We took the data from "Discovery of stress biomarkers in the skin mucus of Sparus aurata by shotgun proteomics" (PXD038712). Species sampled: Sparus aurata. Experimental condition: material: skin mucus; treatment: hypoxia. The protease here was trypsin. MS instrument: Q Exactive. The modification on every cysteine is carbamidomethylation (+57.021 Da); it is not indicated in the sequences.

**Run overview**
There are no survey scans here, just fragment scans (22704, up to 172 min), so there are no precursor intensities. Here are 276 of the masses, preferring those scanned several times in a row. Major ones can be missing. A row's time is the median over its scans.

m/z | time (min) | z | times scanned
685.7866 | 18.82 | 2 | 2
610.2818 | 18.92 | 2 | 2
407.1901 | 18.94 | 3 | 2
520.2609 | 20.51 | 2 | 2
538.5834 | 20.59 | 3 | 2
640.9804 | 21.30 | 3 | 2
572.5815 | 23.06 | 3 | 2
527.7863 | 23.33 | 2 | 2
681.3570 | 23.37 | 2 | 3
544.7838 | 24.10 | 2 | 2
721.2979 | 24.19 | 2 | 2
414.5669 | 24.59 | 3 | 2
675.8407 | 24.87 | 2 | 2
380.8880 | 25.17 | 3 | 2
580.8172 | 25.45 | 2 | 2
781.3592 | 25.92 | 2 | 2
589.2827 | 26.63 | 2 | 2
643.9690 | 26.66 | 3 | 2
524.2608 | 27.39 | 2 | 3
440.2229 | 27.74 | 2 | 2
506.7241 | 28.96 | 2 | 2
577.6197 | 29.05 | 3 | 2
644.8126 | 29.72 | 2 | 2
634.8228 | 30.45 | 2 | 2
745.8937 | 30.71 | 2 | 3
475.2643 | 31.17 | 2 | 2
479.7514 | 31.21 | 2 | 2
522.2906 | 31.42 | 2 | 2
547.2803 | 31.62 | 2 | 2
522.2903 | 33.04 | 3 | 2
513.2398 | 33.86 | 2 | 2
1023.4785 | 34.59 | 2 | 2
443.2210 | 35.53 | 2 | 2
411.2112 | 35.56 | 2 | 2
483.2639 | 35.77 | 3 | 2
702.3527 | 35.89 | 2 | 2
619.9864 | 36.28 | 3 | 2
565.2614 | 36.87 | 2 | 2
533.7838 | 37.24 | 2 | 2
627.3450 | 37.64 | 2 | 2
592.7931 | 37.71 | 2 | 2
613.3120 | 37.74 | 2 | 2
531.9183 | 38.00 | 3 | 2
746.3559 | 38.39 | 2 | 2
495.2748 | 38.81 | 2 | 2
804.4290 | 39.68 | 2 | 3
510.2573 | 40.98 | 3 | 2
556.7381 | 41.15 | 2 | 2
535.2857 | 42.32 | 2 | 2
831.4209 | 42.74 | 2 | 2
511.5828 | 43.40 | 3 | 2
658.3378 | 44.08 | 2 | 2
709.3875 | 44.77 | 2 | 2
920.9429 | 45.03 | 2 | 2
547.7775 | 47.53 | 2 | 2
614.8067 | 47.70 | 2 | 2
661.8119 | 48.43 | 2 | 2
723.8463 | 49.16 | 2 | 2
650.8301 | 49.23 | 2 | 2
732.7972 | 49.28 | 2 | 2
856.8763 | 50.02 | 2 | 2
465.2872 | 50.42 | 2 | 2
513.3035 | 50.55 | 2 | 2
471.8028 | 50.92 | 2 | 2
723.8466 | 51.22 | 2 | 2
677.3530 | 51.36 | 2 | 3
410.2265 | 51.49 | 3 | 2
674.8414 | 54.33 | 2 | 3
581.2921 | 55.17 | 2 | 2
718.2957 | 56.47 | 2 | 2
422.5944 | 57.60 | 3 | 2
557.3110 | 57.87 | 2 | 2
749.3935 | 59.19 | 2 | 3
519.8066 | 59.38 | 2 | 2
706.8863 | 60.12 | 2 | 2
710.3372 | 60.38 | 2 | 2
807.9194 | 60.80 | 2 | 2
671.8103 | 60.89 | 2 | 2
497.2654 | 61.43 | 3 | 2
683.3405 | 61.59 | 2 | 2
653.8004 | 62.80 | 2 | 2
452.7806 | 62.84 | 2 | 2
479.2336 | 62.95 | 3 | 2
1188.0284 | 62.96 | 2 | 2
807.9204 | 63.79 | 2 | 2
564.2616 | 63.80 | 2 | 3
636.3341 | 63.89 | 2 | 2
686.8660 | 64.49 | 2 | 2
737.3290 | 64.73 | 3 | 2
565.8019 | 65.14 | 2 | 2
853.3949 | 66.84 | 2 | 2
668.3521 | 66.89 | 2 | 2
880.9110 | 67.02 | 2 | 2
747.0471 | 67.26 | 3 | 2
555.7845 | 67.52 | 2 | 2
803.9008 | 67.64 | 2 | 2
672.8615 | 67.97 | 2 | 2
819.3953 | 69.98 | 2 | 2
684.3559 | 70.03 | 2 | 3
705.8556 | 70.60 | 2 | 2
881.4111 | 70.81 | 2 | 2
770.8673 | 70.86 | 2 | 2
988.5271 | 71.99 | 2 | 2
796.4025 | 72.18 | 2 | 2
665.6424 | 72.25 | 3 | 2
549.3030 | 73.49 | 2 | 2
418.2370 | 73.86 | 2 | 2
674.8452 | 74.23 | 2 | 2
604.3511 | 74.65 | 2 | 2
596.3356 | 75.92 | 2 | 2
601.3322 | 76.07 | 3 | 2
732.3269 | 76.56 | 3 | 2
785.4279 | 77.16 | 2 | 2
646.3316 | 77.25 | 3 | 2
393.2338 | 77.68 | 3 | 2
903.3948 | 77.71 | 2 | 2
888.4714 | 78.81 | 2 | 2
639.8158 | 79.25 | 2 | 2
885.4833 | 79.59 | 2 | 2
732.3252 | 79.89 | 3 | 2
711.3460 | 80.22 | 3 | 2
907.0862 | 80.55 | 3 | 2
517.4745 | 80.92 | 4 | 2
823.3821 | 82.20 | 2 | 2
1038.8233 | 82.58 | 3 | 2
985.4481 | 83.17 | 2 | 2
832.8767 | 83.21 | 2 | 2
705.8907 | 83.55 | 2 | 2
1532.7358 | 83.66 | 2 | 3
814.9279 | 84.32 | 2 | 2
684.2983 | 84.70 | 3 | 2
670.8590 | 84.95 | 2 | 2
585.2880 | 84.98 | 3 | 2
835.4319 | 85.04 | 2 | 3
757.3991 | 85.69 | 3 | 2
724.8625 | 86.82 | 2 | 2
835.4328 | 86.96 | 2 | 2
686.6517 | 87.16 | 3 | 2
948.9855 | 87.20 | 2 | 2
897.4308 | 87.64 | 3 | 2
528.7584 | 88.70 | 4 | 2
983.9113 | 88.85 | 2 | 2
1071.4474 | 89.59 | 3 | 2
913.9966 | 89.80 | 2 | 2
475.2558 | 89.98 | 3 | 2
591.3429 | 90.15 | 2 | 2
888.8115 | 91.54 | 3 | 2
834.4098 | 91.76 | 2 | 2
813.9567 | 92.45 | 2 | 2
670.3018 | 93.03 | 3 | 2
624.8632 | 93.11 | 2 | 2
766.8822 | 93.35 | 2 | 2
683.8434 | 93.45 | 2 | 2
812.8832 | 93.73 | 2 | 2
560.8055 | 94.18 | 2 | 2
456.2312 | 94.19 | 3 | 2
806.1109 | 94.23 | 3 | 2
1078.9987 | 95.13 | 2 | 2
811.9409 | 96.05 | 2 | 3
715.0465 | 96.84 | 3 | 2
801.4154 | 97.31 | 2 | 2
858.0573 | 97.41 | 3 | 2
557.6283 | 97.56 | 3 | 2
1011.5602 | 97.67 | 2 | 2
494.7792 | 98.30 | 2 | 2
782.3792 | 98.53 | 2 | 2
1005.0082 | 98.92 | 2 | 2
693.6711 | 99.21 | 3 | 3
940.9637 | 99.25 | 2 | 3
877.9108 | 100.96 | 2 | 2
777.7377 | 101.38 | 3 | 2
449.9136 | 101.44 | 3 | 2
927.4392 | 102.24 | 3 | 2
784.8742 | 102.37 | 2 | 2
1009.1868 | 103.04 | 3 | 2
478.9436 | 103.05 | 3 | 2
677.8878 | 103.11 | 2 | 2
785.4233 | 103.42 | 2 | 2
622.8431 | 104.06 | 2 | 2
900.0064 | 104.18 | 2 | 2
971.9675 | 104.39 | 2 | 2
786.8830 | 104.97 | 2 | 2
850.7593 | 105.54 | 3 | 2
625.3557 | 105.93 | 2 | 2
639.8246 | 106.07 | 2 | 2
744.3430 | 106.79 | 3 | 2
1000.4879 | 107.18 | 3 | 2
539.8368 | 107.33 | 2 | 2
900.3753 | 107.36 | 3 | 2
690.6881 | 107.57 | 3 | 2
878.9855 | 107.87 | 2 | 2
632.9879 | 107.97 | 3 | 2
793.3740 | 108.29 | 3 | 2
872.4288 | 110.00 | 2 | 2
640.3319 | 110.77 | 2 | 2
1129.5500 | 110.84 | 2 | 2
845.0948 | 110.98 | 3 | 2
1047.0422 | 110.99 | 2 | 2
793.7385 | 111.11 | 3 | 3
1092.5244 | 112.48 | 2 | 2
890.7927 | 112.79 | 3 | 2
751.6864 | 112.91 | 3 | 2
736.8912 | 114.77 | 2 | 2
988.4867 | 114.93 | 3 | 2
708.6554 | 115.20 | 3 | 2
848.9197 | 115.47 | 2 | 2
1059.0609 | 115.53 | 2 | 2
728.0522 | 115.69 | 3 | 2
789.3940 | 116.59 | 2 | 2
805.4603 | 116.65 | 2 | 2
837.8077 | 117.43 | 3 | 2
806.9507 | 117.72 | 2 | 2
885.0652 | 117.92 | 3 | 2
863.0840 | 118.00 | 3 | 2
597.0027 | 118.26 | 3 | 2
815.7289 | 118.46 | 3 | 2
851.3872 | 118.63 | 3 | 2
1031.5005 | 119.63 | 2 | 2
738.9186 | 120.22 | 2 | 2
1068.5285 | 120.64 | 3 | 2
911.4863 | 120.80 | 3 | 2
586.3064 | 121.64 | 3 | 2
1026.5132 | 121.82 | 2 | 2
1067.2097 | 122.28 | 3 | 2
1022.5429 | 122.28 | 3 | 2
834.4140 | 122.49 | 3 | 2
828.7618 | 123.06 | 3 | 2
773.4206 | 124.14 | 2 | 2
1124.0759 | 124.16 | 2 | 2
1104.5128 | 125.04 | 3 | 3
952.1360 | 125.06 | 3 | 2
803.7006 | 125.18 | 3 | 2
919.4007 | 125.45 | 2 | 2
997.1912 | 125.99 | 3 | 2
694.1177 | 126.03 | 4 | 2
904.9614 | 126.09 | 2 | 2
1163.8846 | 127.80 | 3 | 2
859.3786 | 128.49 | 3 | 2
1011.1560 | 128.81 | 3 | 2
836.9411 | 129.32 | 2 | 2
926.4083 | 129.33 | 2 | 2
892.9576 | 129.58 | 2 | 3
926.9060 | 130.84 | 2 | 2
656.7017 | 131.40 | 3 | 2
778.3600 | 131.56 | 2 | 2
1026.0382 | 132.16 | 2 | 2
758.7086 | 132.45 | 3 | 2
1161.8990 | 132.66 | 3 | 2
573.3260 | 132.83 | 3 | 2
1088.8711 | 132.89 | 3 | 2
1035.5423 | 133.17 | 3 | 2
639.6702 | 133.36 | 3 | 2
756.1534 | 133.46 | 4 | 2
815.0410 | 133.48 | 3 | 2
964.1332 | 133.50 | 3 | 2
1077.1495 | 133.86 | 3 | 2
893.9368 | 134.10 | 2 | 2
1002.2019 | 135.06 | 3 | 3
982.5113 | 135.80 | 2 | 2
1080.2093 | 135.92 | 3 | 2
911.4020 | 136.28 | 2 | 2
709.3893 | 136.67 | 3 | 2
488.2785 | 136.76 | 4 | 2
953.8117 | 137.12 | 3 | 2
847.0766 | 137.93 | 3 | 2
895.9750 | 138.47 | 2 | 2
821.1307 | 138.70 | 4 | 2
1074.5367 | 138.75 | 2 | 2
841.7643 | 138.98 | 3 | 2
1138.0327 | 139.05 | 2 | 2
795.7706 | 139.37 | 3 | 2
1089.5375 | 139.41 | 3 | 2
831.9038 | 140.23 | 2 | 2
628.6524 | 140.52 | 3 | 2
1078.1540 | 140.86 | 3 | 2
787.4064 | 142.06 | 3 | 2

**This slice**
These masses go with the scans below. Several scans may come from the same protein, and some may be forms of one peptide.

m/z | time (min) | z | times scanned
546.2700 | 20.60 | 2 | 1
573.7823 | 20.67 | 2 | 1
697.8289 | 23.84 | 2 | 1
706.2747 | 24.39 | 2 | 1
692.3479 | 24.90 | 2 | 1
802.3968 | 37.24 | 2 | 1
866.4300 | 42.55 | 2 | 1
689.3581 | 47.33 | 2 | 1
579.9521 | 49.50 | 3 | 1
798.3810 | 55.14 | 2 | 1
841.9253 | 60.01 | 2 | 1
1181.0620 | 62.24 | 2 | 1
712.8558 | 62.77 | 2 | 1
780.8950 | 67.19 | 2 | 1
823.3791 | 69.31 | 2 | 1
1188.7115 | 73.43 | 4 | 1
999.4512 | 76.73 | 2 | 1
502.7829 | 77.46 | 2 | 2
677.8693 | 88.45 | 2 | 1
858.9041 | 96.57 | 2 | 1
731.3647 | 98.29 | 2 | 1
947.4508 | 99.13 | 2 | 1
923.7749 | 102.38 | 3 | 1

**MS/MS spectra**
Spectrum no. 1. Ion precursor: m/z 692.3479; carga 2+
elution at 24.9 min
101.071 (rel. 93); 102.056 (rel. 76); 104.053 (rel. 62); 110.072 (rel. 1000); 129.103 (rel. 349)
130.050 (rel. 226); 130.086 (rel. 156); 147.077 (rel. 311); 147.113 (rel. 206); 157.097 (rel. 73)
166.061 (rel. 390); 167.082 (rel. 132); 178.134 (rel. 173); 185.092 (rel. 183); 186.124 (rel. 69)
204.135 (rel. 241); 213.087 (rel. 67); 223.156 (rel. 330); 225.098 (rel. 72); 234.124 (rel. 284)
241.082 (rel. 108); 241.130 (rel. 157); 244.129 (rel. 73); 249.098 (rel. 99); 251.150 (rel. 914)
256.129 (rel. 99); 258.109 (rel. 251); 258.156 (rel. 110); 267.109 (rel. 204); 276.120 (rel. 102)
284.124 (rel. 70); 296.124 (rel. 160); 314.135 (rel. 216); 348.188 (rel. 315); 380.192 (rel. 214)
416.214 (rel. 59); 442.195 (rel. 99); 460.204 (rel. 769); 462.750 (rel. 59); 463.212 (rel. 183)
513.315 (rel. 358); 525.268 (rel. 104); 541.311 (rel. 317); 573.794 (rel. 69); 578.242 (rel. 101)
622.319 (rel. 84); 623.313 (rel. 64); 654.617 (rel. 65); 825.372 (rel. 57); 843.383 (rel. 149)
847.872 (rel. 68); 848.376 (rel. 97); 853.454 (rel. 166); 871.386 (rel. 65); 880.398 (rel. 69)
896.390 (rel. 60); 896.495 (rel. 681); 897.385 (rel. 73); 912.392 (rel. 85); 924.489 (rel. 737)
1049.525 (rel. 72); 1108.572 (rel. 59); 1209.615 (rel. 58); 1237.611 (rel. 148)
Fragment matches: 147.077 -> y1, 276.120 -> y2, 460.204 -> y4, 843.383 -> y9, 258.156 -> b2, 541.311 -> b5, 853.454 -> b9, 924.489 -> b10, 462.750 -> b10++, 1108.572 -> b12, 1237.611 -> b13, 130.050 -> y1-NH3, 258.109 -> y2-H2O, 442.195 -> y4-H2O, 825.372 -> y9-H2O, 241.130 -> b2-NH3, 513.315 -> a5, 896.495 -> a10, 256.129 -> int PTG, 296.124 -> int PSE-H2O, 314.135 -> int PSE, 101.071 -> immonium Q, 102.056 -> immonium E
Proposed sequence: TRPSVPTGGAPSEQ
Confidence: 90%
Alternatives: none found
Source protein: Multivesicular body subunit 12A (mvb12a, A0A671WEV6)
Apparently also in the isolation window: LHETAAM(+15.99)AAQHSMVDDGSGK, 3+, precursor 691.31. Ions: 147.113 -> y1, 204.135 -> y2, 251.150 -> b2, 348.188 -> y4, 380.192 -> b3, 463.212 -> y5, 578.242 -> y6, 623.313 -> b6

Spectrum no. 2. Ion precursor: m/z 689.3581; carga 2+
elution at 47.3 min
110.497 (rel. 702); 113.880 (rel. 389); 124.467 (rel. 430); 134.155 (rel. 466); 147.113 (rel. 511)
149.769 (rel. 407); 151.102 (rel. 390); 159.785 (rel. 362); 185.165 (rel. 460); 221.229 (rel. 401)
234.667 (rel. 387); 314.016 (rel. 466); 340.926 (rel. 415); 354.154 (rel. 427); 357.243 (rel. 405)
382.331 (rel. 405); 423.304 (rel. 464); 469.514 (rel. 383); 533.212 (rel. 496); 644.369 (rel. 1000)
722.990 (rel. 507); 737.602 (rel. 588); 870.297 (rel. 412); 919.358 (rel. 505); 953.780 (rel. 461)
Fragment matches: -
Proposed sequence: no reliable match

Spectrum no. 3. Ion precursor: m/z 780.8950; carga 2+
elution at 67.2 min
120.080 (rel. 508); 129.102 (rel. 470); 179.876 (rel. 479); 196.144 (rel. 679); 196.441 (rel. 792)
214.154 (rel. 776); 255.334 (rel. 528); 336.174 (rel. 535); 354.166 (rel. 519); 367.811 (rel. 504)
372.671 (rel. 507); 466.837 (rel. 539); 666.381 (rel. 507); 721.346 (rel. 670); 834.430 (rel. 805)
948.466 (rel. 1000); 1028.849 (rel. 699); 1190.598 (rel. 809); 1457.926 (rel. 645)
Fragment matches: 721.346 -> y6, 834.430 -> y7, 948.466 -> y8, 1190.598 -> y10, 354.166 -> b3-NH3, 214.154 -> a2
Proposed sequence: QLELENLSTQETR
Confidence: 90%
Alternatives: none found
Source protein: Tyrosine-protein phosphatase non-receptor type (PTPN1, A0A671U7W7)

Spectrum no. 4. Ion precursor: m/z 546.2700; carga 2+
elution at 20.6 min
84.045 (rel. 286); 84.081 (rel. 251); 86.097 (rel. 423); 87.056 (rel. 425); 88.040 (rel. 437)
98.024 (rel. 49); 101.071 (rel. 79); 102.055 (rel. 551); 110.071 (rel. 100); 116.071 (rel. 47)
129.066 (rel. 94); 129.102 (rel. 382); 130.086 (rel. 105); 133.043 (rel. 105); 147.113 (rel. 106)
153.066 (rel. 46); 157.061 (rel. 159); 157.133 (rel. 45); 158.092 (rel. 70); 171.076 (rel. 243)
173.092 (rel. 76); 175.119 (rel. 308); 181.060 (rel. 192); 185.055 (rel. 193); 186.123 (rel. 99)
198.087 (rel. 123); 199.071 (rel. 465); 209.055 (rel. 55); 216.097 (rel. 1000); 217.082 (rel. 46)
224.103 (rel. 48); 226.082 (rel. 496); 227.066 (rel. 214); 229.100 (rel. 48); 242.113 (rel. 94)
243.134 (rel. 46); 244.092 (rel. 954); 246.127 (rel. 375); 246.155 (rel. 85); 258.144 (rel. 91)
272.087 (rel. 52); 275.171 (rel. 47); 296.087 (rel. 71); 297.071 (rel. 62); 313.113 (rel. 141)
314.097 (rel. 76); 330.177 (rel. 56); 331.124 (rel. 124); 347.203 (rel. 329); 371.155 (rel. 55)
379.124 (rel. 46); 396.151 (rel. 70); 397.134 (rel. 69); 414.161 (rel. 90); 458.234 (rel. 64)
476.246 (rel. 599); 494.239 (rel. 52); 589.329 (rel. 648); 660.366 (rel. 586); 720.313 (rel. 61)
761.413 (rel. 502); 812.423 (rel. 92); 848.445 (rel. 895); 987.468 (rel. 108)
Fragment matches: 175.119 -> y1, 246.155 -> y2, 347.203 -> y3, 476.246 -> y4, 589.329 -> y5, 660.366 -> y6, 761.413 -> y7, 848.445 -> y8, 244.092 -> b2, 331.124 -> b3, 158.092 -> y1-NH3, 330.177 -> y3-NH3, 458.234 -> y4-H2O, 226.082 -> b2-H2O, 227.066 -> b2-NH3, 313.113 -> b3-H2O, 314.097 -> b3-NH3, 414.161 -> b4-H2O, 87.056 -> a1, 216.097 -> a2, 173.092 -> int TA, 199.071 -> int ES-H2O, 217.082 -> int ES, 243.134 -> int IE, 84.045 -> immonium E-H2O, 86.097 -> immonium L/I, 102.055 -> immonium E
Proposed sequence: NESTAIETAR
Confidence: 99%
Alternatives: none found
Source protein: Ubiquitin conjugating enzyme E2 N (ube2nb, A0A671UJB4)

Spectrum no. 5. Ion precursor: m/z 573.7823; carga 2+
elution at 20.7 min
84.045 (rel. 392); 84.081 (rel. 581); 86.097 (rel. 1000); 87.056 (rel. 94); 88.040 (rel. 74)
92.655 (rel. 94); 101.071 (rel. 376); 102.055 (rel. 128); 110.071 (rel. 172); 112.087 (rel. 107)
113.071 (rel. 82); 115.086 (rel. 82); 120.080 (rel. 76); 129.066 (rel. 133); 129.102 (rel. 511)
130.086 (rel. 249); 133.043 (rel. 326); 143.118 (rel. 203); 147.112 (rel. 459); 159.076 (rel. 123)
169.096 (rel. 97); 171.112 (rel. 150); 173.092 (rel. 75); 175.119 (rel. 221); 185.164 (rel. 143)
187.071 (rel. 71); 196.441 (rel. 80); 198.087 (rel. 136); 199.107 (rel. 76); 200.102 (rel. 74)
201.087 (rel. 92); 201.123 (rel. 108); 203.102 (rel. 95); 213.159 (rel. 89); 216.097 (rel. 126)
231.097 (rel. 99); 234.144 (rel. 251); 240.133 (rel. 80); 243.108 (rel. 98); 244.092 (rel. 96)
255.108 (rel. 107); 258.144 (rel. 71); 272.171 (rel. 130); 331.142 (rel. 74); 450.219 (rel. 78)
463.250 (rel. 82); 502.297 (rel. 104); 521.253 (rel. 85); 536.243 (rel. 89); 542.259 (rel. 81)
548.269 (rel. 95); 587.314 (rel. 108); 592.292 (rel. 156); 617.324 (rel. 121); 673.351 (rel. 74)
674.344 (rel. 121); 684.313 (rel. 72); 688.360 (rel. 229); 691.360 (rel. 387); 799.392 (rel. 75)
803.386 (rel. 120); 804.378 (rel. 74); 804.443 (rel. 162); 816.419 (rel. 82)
Fragment matches: 147.112 -> y1, 502.297 -> y6, 617.324 -> y7, 688.360 -> y8, 816.419 -> y9, 171.112 -> b2, 331.142 -> b3, 129.102 -> y1-H2O, 130.086 -> y1-NH3, 799.392 -> y9-NH3, 143.118 -> a2, 200.102 -> int GAA, 244.092 -> int ADG, 84.045 -> immonium Q-NH3, 84.081 -> immonium K-NH3, 86.097 -> immonium L/I, 88.040 -> immonium D, 101.071 -> immonium Q, 133.043 -> immonium C(cam)
Proposed sequence: LGCQADGAAGVK
Confidence: 99%
Alternatives: none found
Source protein: G protein-coupled receptor kinase (grk5l, A0A671VTQ4)

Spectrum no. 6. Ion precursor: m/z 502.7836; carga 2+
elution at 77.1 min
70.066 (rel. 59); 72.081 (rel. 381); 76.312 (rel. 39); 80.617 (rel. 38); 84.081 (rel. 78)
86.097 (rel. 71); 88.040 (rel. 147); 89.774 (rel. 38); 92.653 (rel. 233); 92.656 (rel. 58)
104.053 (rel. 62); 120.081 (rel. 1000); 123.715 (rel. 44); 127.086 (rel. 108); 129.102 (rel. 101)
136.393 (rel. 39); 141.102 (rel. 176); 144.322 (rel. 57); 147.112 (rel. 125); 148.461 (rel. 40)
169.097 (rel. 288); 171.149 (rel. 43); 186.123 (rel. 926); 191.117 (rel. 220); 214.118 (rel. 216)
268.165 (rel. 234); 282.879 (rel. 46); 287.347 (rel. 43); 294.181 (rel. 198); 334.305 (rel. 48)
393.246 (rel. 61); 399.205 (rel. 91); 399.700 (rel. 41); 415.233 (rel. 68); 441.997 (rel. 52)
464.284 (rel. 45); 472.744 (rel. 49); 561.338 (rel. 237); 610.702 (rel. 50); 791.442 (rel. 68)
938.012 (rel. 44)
Fragment matches: 147.112 -> y1, 294.181 -> y2, 393.246 -> y3, 464.284 -> y4, 561.338 -> y5, 791.442 -> y7, 214.118 -> b2, 129.102 -> y1-H2O, 186.123 -> a2, 141.102 -> int PA-CO, 169.097 -> int PA, 268.165 -> int PAV, 399.205 -> int VMPA, 415.233 -> int PAVF, 70.066 -> immonium P, 72.081 -> immonium V, 84.081 -> immonium K-NH3, 104.053 -> immonium M, 120.081 -> immonium F
Proposed sequence: NVVMPAVFK
Confidence: 99%
Alternatives: none found
Source protein: Ribosomal protein L4 (RPL4, A0A671VF19)

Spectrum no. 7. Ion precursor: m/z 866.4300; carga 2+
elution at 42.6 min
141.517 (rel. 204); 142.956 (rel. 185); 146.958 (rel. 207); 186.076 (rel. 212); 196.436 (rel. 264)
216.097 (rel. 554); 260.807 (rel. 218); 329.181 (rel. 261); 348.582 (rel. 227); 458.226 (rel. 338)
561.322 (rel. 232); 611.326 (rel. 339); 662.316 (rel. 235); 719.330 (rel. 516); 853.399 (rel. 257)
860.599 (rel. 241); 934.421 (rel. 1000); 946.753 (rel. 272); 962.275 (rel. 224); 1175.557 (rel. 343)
Fragment matches: 662.316 -> y6, 719.330 -> y7, 934.421 -> y9, 1175.557 -> y11, 216.097 -> b2, 329.181 -> b3, 458.226 -> b4
Proposed sequence: SQLEVLQSQGNDQGTK
Confidence: 90%
Alternatives: none found
Source protein: CAP-Gly domain containing linker protein 1 (CLIP1, A0A671VVG4)

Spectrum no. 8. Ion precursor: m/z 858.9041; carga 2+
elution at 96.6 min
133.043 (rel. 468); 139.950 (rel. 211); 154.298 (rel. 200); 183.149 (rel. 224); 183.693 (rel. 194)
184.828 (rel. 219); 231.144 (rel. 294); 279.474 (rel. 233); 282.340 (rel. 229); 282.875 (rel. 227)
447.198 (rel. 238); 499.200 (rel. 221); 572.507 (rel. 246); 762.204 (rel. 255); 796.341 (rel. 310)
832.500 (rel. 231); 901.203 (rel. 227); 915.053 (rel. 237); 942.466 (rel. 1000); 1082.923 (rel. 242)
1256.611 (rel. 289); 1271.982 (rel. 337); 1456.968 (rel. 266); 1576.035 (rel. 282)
Fragment matches: -
Proposed sequence: none found

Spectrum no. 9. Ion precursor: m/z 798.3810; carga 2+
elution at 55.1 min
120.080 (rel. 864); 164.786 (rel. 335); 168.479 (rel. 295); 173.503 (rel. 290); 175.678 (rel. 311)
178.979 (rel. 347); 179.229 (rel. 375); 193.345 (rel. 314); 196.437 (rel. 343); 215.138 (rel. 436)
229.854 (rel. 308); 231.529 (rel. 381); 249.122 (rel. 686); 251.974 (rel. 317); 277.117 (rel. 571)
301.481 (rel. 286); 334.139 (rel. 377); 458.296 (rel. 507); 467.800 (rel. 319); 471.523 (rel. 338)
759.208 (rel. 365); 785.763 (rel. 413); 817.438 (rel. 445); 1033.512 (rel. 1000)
Fragment matches: 817.438 -> y8, 1033.512 -> y10, 277.117 -> b2, 334.139 -> b3, 249.122 -> a2, 120.080 -> immonium F
Proposed sequence: FEGSAASESALEQAAK
Confidence: 90%
Alternatives: none found
Source protein: VPS26, retromer complex component B (VPS26B, A0A671WP75)

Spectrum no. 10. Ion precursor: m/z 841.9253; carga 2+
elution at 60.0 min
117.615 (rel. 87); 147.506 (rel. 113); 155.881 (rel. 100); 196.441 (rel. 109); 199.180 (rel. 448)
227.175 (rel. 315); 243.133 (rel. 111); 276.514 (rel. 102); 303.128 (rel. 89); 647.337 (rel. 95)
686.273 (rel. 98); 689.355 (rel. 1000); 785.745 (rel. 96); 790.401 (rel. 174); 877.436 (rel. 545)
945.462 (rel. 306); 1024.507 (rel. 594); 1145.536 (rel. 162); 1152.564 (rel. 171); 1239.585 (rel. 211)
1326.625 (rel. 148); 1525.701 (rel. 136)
Fragment matches: 689.355 -> y7, 790.401 -> y8, 877.436 -> y9, 1024.507 -> y10, 1152.564 -> y11, 1239.585 -> y12, 1326.625 -> y13, 227.175 -> b2, 199.180 -> a2, 243.133 -> int LE, 303.128 -> int SSQ
Proposed sequence: LLESSQFSTPGSSSVR via the M+1 peak
Confidence: 90%
Alternatives: none found
Source protein: Exocyst complex component Sec8 (EXOC4, A0A671Z1S1)

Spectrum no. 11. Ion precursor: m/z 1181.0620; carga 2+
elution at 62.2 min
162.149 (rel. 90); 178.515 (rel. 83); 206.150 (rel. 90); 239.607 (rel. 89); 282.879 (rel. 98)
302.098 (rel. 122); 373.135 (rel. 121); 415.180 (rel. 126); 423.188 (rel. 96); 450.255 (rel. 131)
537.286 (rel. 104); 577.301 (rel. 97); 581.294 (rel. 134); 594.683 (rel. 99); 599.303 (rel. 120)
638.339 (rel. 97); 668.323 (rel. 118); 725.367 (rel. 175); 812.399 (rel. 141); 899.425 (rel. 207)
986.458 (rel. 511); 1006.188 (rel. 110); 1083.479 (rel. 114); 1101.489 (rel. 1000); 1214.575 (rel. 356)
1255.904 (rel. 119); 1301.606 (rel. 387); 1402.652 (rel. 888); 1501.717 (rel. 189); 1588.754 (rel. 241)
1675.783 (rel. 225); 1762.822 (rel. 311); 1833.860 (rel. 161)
Fragment matches: -
Proposed sequence: unidentified

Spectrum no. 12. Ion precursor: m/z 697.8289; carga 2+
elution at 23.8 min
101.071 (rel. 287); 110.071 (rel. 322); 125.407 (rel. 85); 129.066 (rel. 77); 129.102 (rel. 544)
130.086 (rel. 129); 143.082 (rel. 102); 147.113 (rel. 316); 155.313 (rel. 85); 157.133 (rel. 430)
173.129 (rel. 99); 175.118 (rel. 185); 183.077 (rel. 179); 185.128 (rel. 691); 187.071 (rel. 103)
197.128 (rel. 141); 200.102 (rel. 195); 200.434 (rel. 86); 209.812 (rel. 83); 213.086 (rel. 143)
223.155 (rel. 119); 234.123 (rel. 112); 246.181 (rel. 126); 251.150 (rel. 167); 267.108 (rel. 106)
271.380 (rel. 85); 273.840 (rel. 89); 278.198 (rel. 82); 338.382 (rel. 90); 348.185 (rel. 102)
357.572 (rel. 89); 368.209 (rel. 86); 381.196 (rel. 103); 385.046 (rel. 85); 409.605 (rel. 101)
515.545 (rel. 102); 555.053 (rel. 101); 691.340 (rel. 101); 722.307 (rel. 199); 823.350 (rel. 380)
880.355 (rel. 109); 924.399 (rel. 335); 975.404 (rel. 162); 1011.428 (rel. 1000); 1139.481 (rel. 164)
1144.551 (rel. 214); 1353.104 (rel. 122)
Fragment matches: 175.118 -> y1, 722.307 -> y5, 823.350 -> y6, 924.399 -> y7, 1011.428 -> y8, 1139.481 -> y9, 185.128 -> b2, 975.404 -> b9-H2O, 157.133 -> a2, 143.082 -> int AA, 200.102 -> int AQ, 101.071 -> immonium Q
Proposed sequence: LAAQSTTCCNLR
Confidence: 99%
Alternatives: none found
Source protein: Myosin IXB (MYO9B, A0A671YTT9)

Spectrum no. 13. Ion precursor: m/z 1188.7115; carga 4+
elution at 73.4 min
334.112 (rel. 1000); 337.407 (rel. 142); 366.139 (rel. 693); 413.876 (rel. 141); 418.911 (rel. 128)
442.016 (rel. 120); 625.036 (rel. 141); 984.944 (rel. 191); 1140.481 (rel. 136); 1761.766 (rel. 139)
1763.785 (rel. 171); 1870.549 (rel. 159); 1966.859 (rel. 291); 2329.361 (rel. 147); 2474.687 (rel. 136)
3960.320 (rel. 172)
Fragment matches: -
Proposed sequence: no confident match

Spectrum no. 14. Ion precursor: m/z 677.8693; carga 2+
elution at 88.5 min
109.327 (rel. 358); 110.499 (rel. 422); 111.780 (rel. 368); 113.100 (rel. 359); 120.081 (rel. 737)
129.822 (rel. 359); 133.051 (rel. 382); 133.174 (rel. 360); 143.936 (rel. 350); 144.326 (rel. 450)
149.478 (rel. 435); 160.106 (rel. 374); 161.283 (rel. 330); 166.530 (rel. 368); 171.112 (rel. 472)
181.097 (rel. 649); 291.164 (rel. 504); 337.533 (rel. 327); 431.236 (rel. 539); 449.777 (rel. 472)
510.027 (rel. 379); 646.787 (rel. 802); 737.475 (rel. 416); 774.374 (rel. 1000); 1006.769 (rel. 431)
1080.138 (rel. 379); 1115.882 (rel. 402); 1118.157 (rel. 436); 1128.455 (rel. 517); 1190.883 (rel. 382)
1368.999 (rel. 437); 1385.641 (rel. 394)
Fragment matches: 431.236 -> y4, 774.374 -> y7, 171.112 -> b2
Proposed sequence: LGVPTIDLDAQGR
Confidence: 90%
Alternatives: none found
Source protein: RNA helicase aquarius (AQR, A0A671V0T6)

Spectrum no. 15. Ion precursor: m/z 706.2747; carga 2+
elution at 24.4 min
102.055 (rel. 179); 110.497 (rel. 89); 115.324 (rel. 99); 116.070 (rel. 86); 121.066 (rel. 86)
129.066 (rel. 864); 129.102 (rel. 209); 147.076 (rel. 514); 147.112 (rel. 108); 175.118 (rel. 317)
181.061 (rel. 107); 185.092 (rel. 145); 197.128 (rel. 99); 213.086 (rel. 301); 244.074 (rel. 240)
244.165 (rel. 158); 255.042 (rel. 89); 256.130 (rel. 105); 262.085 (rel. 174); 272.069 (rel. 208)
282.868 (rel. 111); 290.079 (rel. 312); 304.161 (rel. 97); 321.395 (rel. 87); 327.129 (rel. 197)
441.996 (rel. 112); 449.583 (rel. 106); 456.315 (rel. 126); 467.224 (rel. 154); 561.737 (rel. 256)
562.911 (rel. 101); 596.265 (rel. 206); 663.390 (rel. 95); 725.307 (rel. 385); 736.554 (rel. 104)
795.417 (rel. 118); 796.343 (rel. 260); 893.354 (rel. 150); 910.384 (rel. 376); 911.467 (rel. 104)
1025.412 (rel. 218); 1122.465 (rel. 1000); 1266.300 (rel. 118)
Fragment matches: 175.118 -> y1, 304.161 -> y2, 467.224 -> y3, 596.265 -> y4, 725.307 -> y5, 796.343 -> y6, 910.384 -> y7, 1025.412 -> y8, 1122.465 -> y9, 561.737 -> y9++, 290.079 -> b2, 893.354 -> y7-NH3, 272.069 -> b2-H2O, 102.055 -> a1, 262.085 -> a2, 185.092 -> int PD-CO, 213.086 -> int PD, 327.129 -> int PDN
Proposed sequence: ECPDNAEEYER
Confidence: 99%
Alternatives: none found
Source protein: Cytoplasmic FMR1-interacting protein (CYFIP1, A0A671VVB8)

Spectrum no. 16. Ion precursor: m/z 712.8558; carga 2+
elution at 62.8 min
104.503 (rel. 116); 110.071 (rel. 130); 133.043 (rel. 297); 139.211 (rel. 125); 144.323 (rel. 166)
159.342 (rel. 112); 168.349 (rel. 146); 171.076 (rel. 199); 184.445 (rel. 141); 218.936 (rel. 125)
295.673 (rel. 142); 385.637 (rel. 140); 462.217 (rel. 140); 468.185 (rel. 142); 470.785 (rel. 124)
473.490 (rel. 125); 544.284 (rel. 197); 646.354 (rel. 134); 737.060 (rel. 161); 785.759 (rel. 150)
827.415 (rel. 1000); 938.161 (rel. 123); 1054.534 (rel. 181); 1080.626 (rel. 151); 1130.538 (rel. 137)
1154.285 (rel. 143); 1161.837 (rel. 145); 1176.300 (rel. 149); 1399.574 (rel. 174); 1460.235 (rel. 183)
Fragment matches: 544.284 -> y5, 827.415 -> y7, 1054.534 -> y9, 468.185 -> b5-NH3
Proposed sequence: NQGANIPWPASNR
Confidence: 90%
Alternatives: none found
Source protein: Cytoplasmic FMR1-interacting protein (CYFIP1, A0A671VVB8)

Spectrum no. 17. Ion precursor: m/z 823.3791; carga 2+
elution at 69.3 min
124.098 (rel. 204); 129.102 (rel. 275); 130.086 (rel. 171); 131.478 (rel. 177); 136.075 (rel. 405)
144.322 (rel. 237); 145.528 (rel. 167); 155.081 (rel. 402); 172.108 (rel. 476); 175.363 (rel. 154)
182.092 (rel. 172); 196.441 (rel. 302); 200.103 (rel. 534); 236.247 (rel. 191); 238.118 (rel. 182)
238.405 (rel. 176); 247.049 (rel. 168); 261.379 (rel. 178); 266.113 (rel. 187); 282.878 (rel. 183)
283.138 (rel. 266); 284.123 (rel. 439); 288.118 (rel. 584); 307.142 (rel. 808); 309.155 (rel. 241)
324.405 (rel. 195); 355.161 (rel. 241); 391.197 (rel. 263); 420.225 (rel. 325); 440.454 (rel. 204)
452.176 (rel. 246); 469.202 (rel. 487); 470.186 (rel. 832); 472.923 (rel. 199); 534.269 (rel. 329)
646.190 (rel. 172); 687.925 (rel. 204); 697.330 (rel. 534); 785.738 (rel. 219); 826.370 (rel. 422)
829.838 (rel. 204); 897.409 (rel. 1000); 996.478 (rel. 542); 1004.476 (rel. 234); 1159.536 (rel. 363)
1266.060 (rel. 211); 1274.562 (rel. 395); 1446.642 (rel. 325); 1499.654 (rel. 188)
Fragment matches: 307.142 -> y2, 420.225 -> y3, 534.269 -> y4, 697.330 -> y5, 826.370 -> y6, 897.409 -> y7, 996.478 -> y8, 1159.536 -> y9, 1274.562 -> y10, 1446.642 -> y12, 200.103 -> b2, 1499.654 -> b13, 129.102 -> y1-H2O, 130.086 -> y1-NH3, 182.092 -> b2-H2O, 283.138 -> b3-H2O, 284.123 -> b3-NH3, 355.161 -> b4-NH3, 469.202 -> b5-H2O, 470.186 -> b5-NH3, 172.108 -> a2, 288.118 -> int TAD, 391.197 -> int YNL, 136.075 -> immonium Y
Proposed sequence: QATADYVAEYNLCK
Confidence: 99%
Alternatives: none found
Source protein: Complement component C9 (c9, A0A671XHX8)

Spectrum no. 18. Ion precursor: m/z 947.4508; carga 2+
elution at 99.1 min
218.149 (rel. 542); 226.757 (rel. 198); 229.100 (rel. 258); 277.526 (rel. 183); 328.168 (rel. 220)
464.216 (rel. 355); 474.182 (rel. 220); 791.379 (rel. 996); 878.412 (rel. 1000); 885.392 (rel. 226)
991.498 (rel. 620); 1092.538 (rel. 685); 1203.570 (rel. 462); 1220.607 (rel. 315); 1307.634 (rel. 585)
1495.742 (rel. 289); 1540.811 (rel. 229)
Fragment matches: 218.149 -> y2, 464.216 -> y4, 791.379 -> y7, 878.412 -> y8, 991.498 -> y9, 1092.538 -> y10, 1220.607 -> y11, 1307.634 -> y12, 474.182 -> b5, 1203.570 -> y11-NH3, 885.392 -> b9-H2O, 229.100 -> int PM, 328.168 -> int PMV
Proposed sequence: AASDELSQTISPMVMDAK
Confidence: 99%
Alternatives: none found
Source protein: Vinculin (VCL, A0A671YIS2)

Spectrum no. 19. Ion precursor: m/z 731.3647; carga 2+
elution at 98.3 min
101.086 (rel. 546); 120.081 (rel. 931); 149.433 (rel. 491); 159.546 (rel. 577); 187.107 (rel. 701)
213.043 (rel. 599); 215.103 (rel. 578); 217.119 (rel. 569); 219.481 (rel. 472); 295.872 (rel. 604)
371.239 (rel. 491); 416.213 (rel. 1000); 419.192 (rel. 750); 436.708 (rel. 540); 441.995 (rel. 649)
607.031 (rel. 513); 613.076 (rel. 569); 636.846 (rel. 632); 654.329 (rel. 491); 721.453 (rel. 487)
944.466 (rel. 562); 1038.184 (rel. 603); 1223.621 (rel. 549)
Fragment matches: 416.213 -> y4, 944.466 -> y9, 215.103 -> b2, 419.192 -> b4, 187.107 -> a2, 120.081 -> immonium F
Proposed sequence: DVFGVIEGTQPDGK
Confidence: 90%
Alternatives: none found
Source protein: E3 ubiquitin-protein ligase (A0A671Y6X3)

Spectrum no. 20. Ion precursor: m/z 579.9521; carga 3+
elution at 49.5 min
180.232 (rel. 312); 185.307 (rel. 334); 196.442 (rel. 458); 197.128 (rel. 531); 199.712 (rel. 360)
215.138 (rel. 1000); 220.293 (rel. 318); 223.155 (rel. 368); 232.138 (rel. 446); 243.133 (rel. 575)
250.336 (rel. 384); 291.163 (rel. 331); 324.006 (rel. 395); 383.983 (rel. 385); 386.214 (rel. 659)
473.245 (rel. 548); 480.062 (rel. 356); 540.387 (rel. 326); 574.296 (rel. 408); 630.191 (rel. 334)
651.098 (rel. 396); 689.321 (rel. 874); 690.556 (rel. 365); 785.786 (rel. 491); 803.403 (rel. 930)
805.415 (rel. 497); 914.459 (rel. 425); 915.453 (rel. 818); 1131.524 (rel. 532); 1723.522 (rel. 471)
Fragment matches: 386.214 -> y3, 473.245 -> y4, 574.296 -> y5, 689.321 -> y6, 1131.524 -> y10, 243.133 -> b2, 803.403 -> b8-H2O, 215.138 -> a2
Proposed sequence: ELGAVHVDVEDTSPNR
Confidence: 90%
Alternatives: none found
Source protein: BolA family member 2B (BOLA2B, A0A671URR6)

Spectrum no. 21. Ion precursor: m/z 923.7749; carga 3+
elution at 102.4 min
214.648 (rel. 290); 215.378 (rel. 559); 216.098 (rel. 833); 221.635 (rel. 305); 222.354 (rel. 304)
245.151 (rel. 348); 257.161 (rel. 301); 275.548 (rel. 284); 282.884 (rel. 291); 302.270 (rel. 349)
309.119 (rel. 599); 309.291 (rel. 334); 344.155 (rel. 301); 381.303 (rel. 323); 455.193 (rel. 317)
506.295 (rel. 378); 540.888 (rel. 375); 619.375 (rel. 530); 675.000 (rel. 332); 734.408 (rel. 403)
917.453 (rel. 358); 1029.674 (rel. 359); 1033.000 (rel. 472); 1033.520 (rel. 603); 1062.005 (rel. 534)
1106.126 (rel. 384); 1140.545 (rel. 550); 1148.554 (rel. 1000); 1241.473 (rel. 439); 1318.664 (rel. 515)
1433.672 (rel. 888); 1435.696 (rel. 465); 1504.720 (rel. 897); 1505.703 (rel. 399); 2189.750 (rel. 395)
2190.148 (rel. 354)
Fragment matches: 506.295 -> y5, 619.375 -> y6, 734.408 -> y7, 1033.520 -> y10, 1148.554 -> y11, 1318.664 -> y13, 1433.672 -> y14, 1504.720 -> y15, 216.098 -> b3, 344.155 -> b5
Proposed sequence: SAGAGFSAGGAGFNLADAVDNANDISGSKK
Confidence: 90%
Alternatives: none found
Source protein: Keratin, type I cytoskeletal 13-like (LOC115575999, A0A671WD04) (or a close relative)

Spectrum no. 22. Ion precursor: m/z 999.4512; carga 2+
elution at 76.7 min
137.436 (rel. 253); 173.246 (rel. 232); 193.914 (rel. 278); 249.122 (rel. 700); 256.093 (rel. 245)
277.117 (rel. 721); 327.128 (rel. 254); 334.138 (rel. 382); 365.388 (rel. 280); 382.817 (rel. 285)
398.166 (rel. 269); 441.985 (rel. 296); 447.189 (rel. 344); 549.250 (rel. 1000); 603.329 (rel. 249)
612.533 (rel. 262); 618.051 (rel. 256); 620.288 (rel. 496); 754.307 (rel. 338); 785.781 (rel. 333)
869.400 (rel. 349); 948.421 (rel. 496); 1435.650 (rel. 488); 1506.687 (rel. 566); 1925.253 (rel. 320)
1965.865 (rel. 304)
Relative to scan 9, the neutral mass is about 402.14 Da heavier. The peaks in common include that scan's b2 and b3. Shifted by that mass: that scan's y10 to 1435.650 (y14 here).
Fragment matches: 549.250 -> y5, 620.288 -> y6, 948.421 -> y9, 1435.650 -> y14, 1506.687 -> y15, 277.117 -> b2, 334.138 -> b3, 249.122 -> a2
Proposed sequence: FEGSAASESALEQAAKEESG
Confidence: 90%
Alternatives: none found
Source protein: VPS26, retromer complex component B (VPS26B, A0A671WP75)

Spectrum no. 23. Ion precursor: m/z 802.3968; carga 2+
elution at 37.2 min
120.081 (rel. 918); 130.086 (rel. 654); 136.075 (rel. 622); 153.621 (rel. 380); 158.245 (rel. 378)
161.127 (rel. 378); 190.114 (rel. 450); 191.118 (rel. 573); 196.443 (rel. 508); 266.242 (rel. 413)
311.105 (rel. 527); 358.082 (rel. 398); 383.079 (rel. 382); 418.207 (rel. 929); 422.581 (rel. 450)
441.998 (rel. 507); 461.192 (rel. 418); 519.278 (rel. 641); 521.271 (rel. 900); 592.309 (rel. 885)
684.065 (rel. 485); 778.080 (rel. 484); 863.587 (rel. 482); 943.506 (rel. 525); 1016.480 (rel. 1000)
Fragment matches: 521.271 -> y5, 592.309 -> y6, 1016.480 -> y10, 418.207 -> b4, 130.086 -> y1-NH3, 191.118 -> a2, 120.081 -> immonium F, 136.075 -> immonium Y
Proposed sequence: AFQAAVTAHDAPGYGK
Confidence: 90%
Alternatives: none found
Source protein: Nipsnap homolog 3A (C. elegans) (NIPSNAP3B, A0A671TW62)

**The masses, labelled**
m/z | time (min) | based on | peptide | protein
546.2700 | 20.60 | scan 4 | NESTAIETAR | ube2nb
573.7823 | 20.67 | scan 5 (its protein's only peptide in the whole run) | LGCQADGAAGVK | grk5l (rests on one peptide)
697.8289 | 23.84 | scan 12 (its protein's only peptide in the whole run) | LAAQSTTCCNLR | MYO9B (rests on one peptide)
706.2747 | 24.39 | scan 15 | ECPDNAEEYER | CYFIP1
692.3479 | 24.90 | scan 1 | TRPSVPTGGAPSEQ | mvb12a
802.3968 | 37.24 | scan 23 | AFQAAVTAHDAPGYGK | NIPSNAP3B
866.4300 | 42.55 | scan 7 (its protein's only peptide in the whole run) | SQLEVLQSQGNDQGTK | CLIP1 (rests on one peptide)
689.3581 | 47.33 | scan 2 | not assigned | -
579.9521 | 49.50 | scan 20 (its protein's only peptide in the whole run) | ELGAVHVDVEDTSPNR | BOLA2B (rests on one peptide)
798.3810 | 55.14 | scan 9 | FEGSAASESALEQAAK | VPS26B
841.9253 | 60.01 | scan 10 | LLESSQFSTPGSSSVR via the M+1 peak | EXOC4
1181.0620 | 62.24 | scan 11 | not assigned | -
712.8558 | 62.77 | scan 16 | NQGANIPWPASNR | CYFIP1
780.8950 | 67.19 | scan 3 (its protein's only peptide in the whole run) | QLELENLSTQETR | PTPN1 (rests on one peptide)
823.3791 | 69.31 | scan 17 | QATADYVAEYNLCK | Complement component C9 (A0A671XHX8)
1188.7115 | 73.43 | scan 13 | not assigned | -
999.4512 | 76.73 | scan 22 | FEGSAASESALEQAAKEESG | VPS26B
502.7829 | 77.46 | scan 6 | NVVMPAVFK | RPL4
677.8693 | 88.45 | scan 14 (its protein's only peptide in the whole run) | LGVPTIDLDAQGR | AQR (rests on one peptide)
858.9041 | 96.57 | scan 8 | not assigned | -
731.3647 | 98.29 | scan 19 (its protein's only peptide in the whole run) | DVFGVIEGTQPDGK | E3 ubiquitin-protein ligase (A0A671Y6X3) (rests on one peptide)
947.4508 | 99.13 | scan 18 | AASDELSQTISPMVMDAK | VCL
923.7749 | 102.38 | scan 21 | SAGAGFSAGGAGFNLADAVDNANDISGSKK | Keratin, type I cytoskeletal 13-like (A0A671WD04) (or a close relative)

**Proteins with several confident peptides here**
- Scans 9 and 22: 2 peptides of VPS26, retromer complex component B (VPS26B, A0A671WP75). These scans cover residues 314-333 of its 333 residues.
- Scans 15 and 16: 2 peptides of Cytoplasmic FMR1-interacting protein (CYFIP1, A0A671VVB8). These scans cover residues 427-437 and 733-745 of its 1253 residues.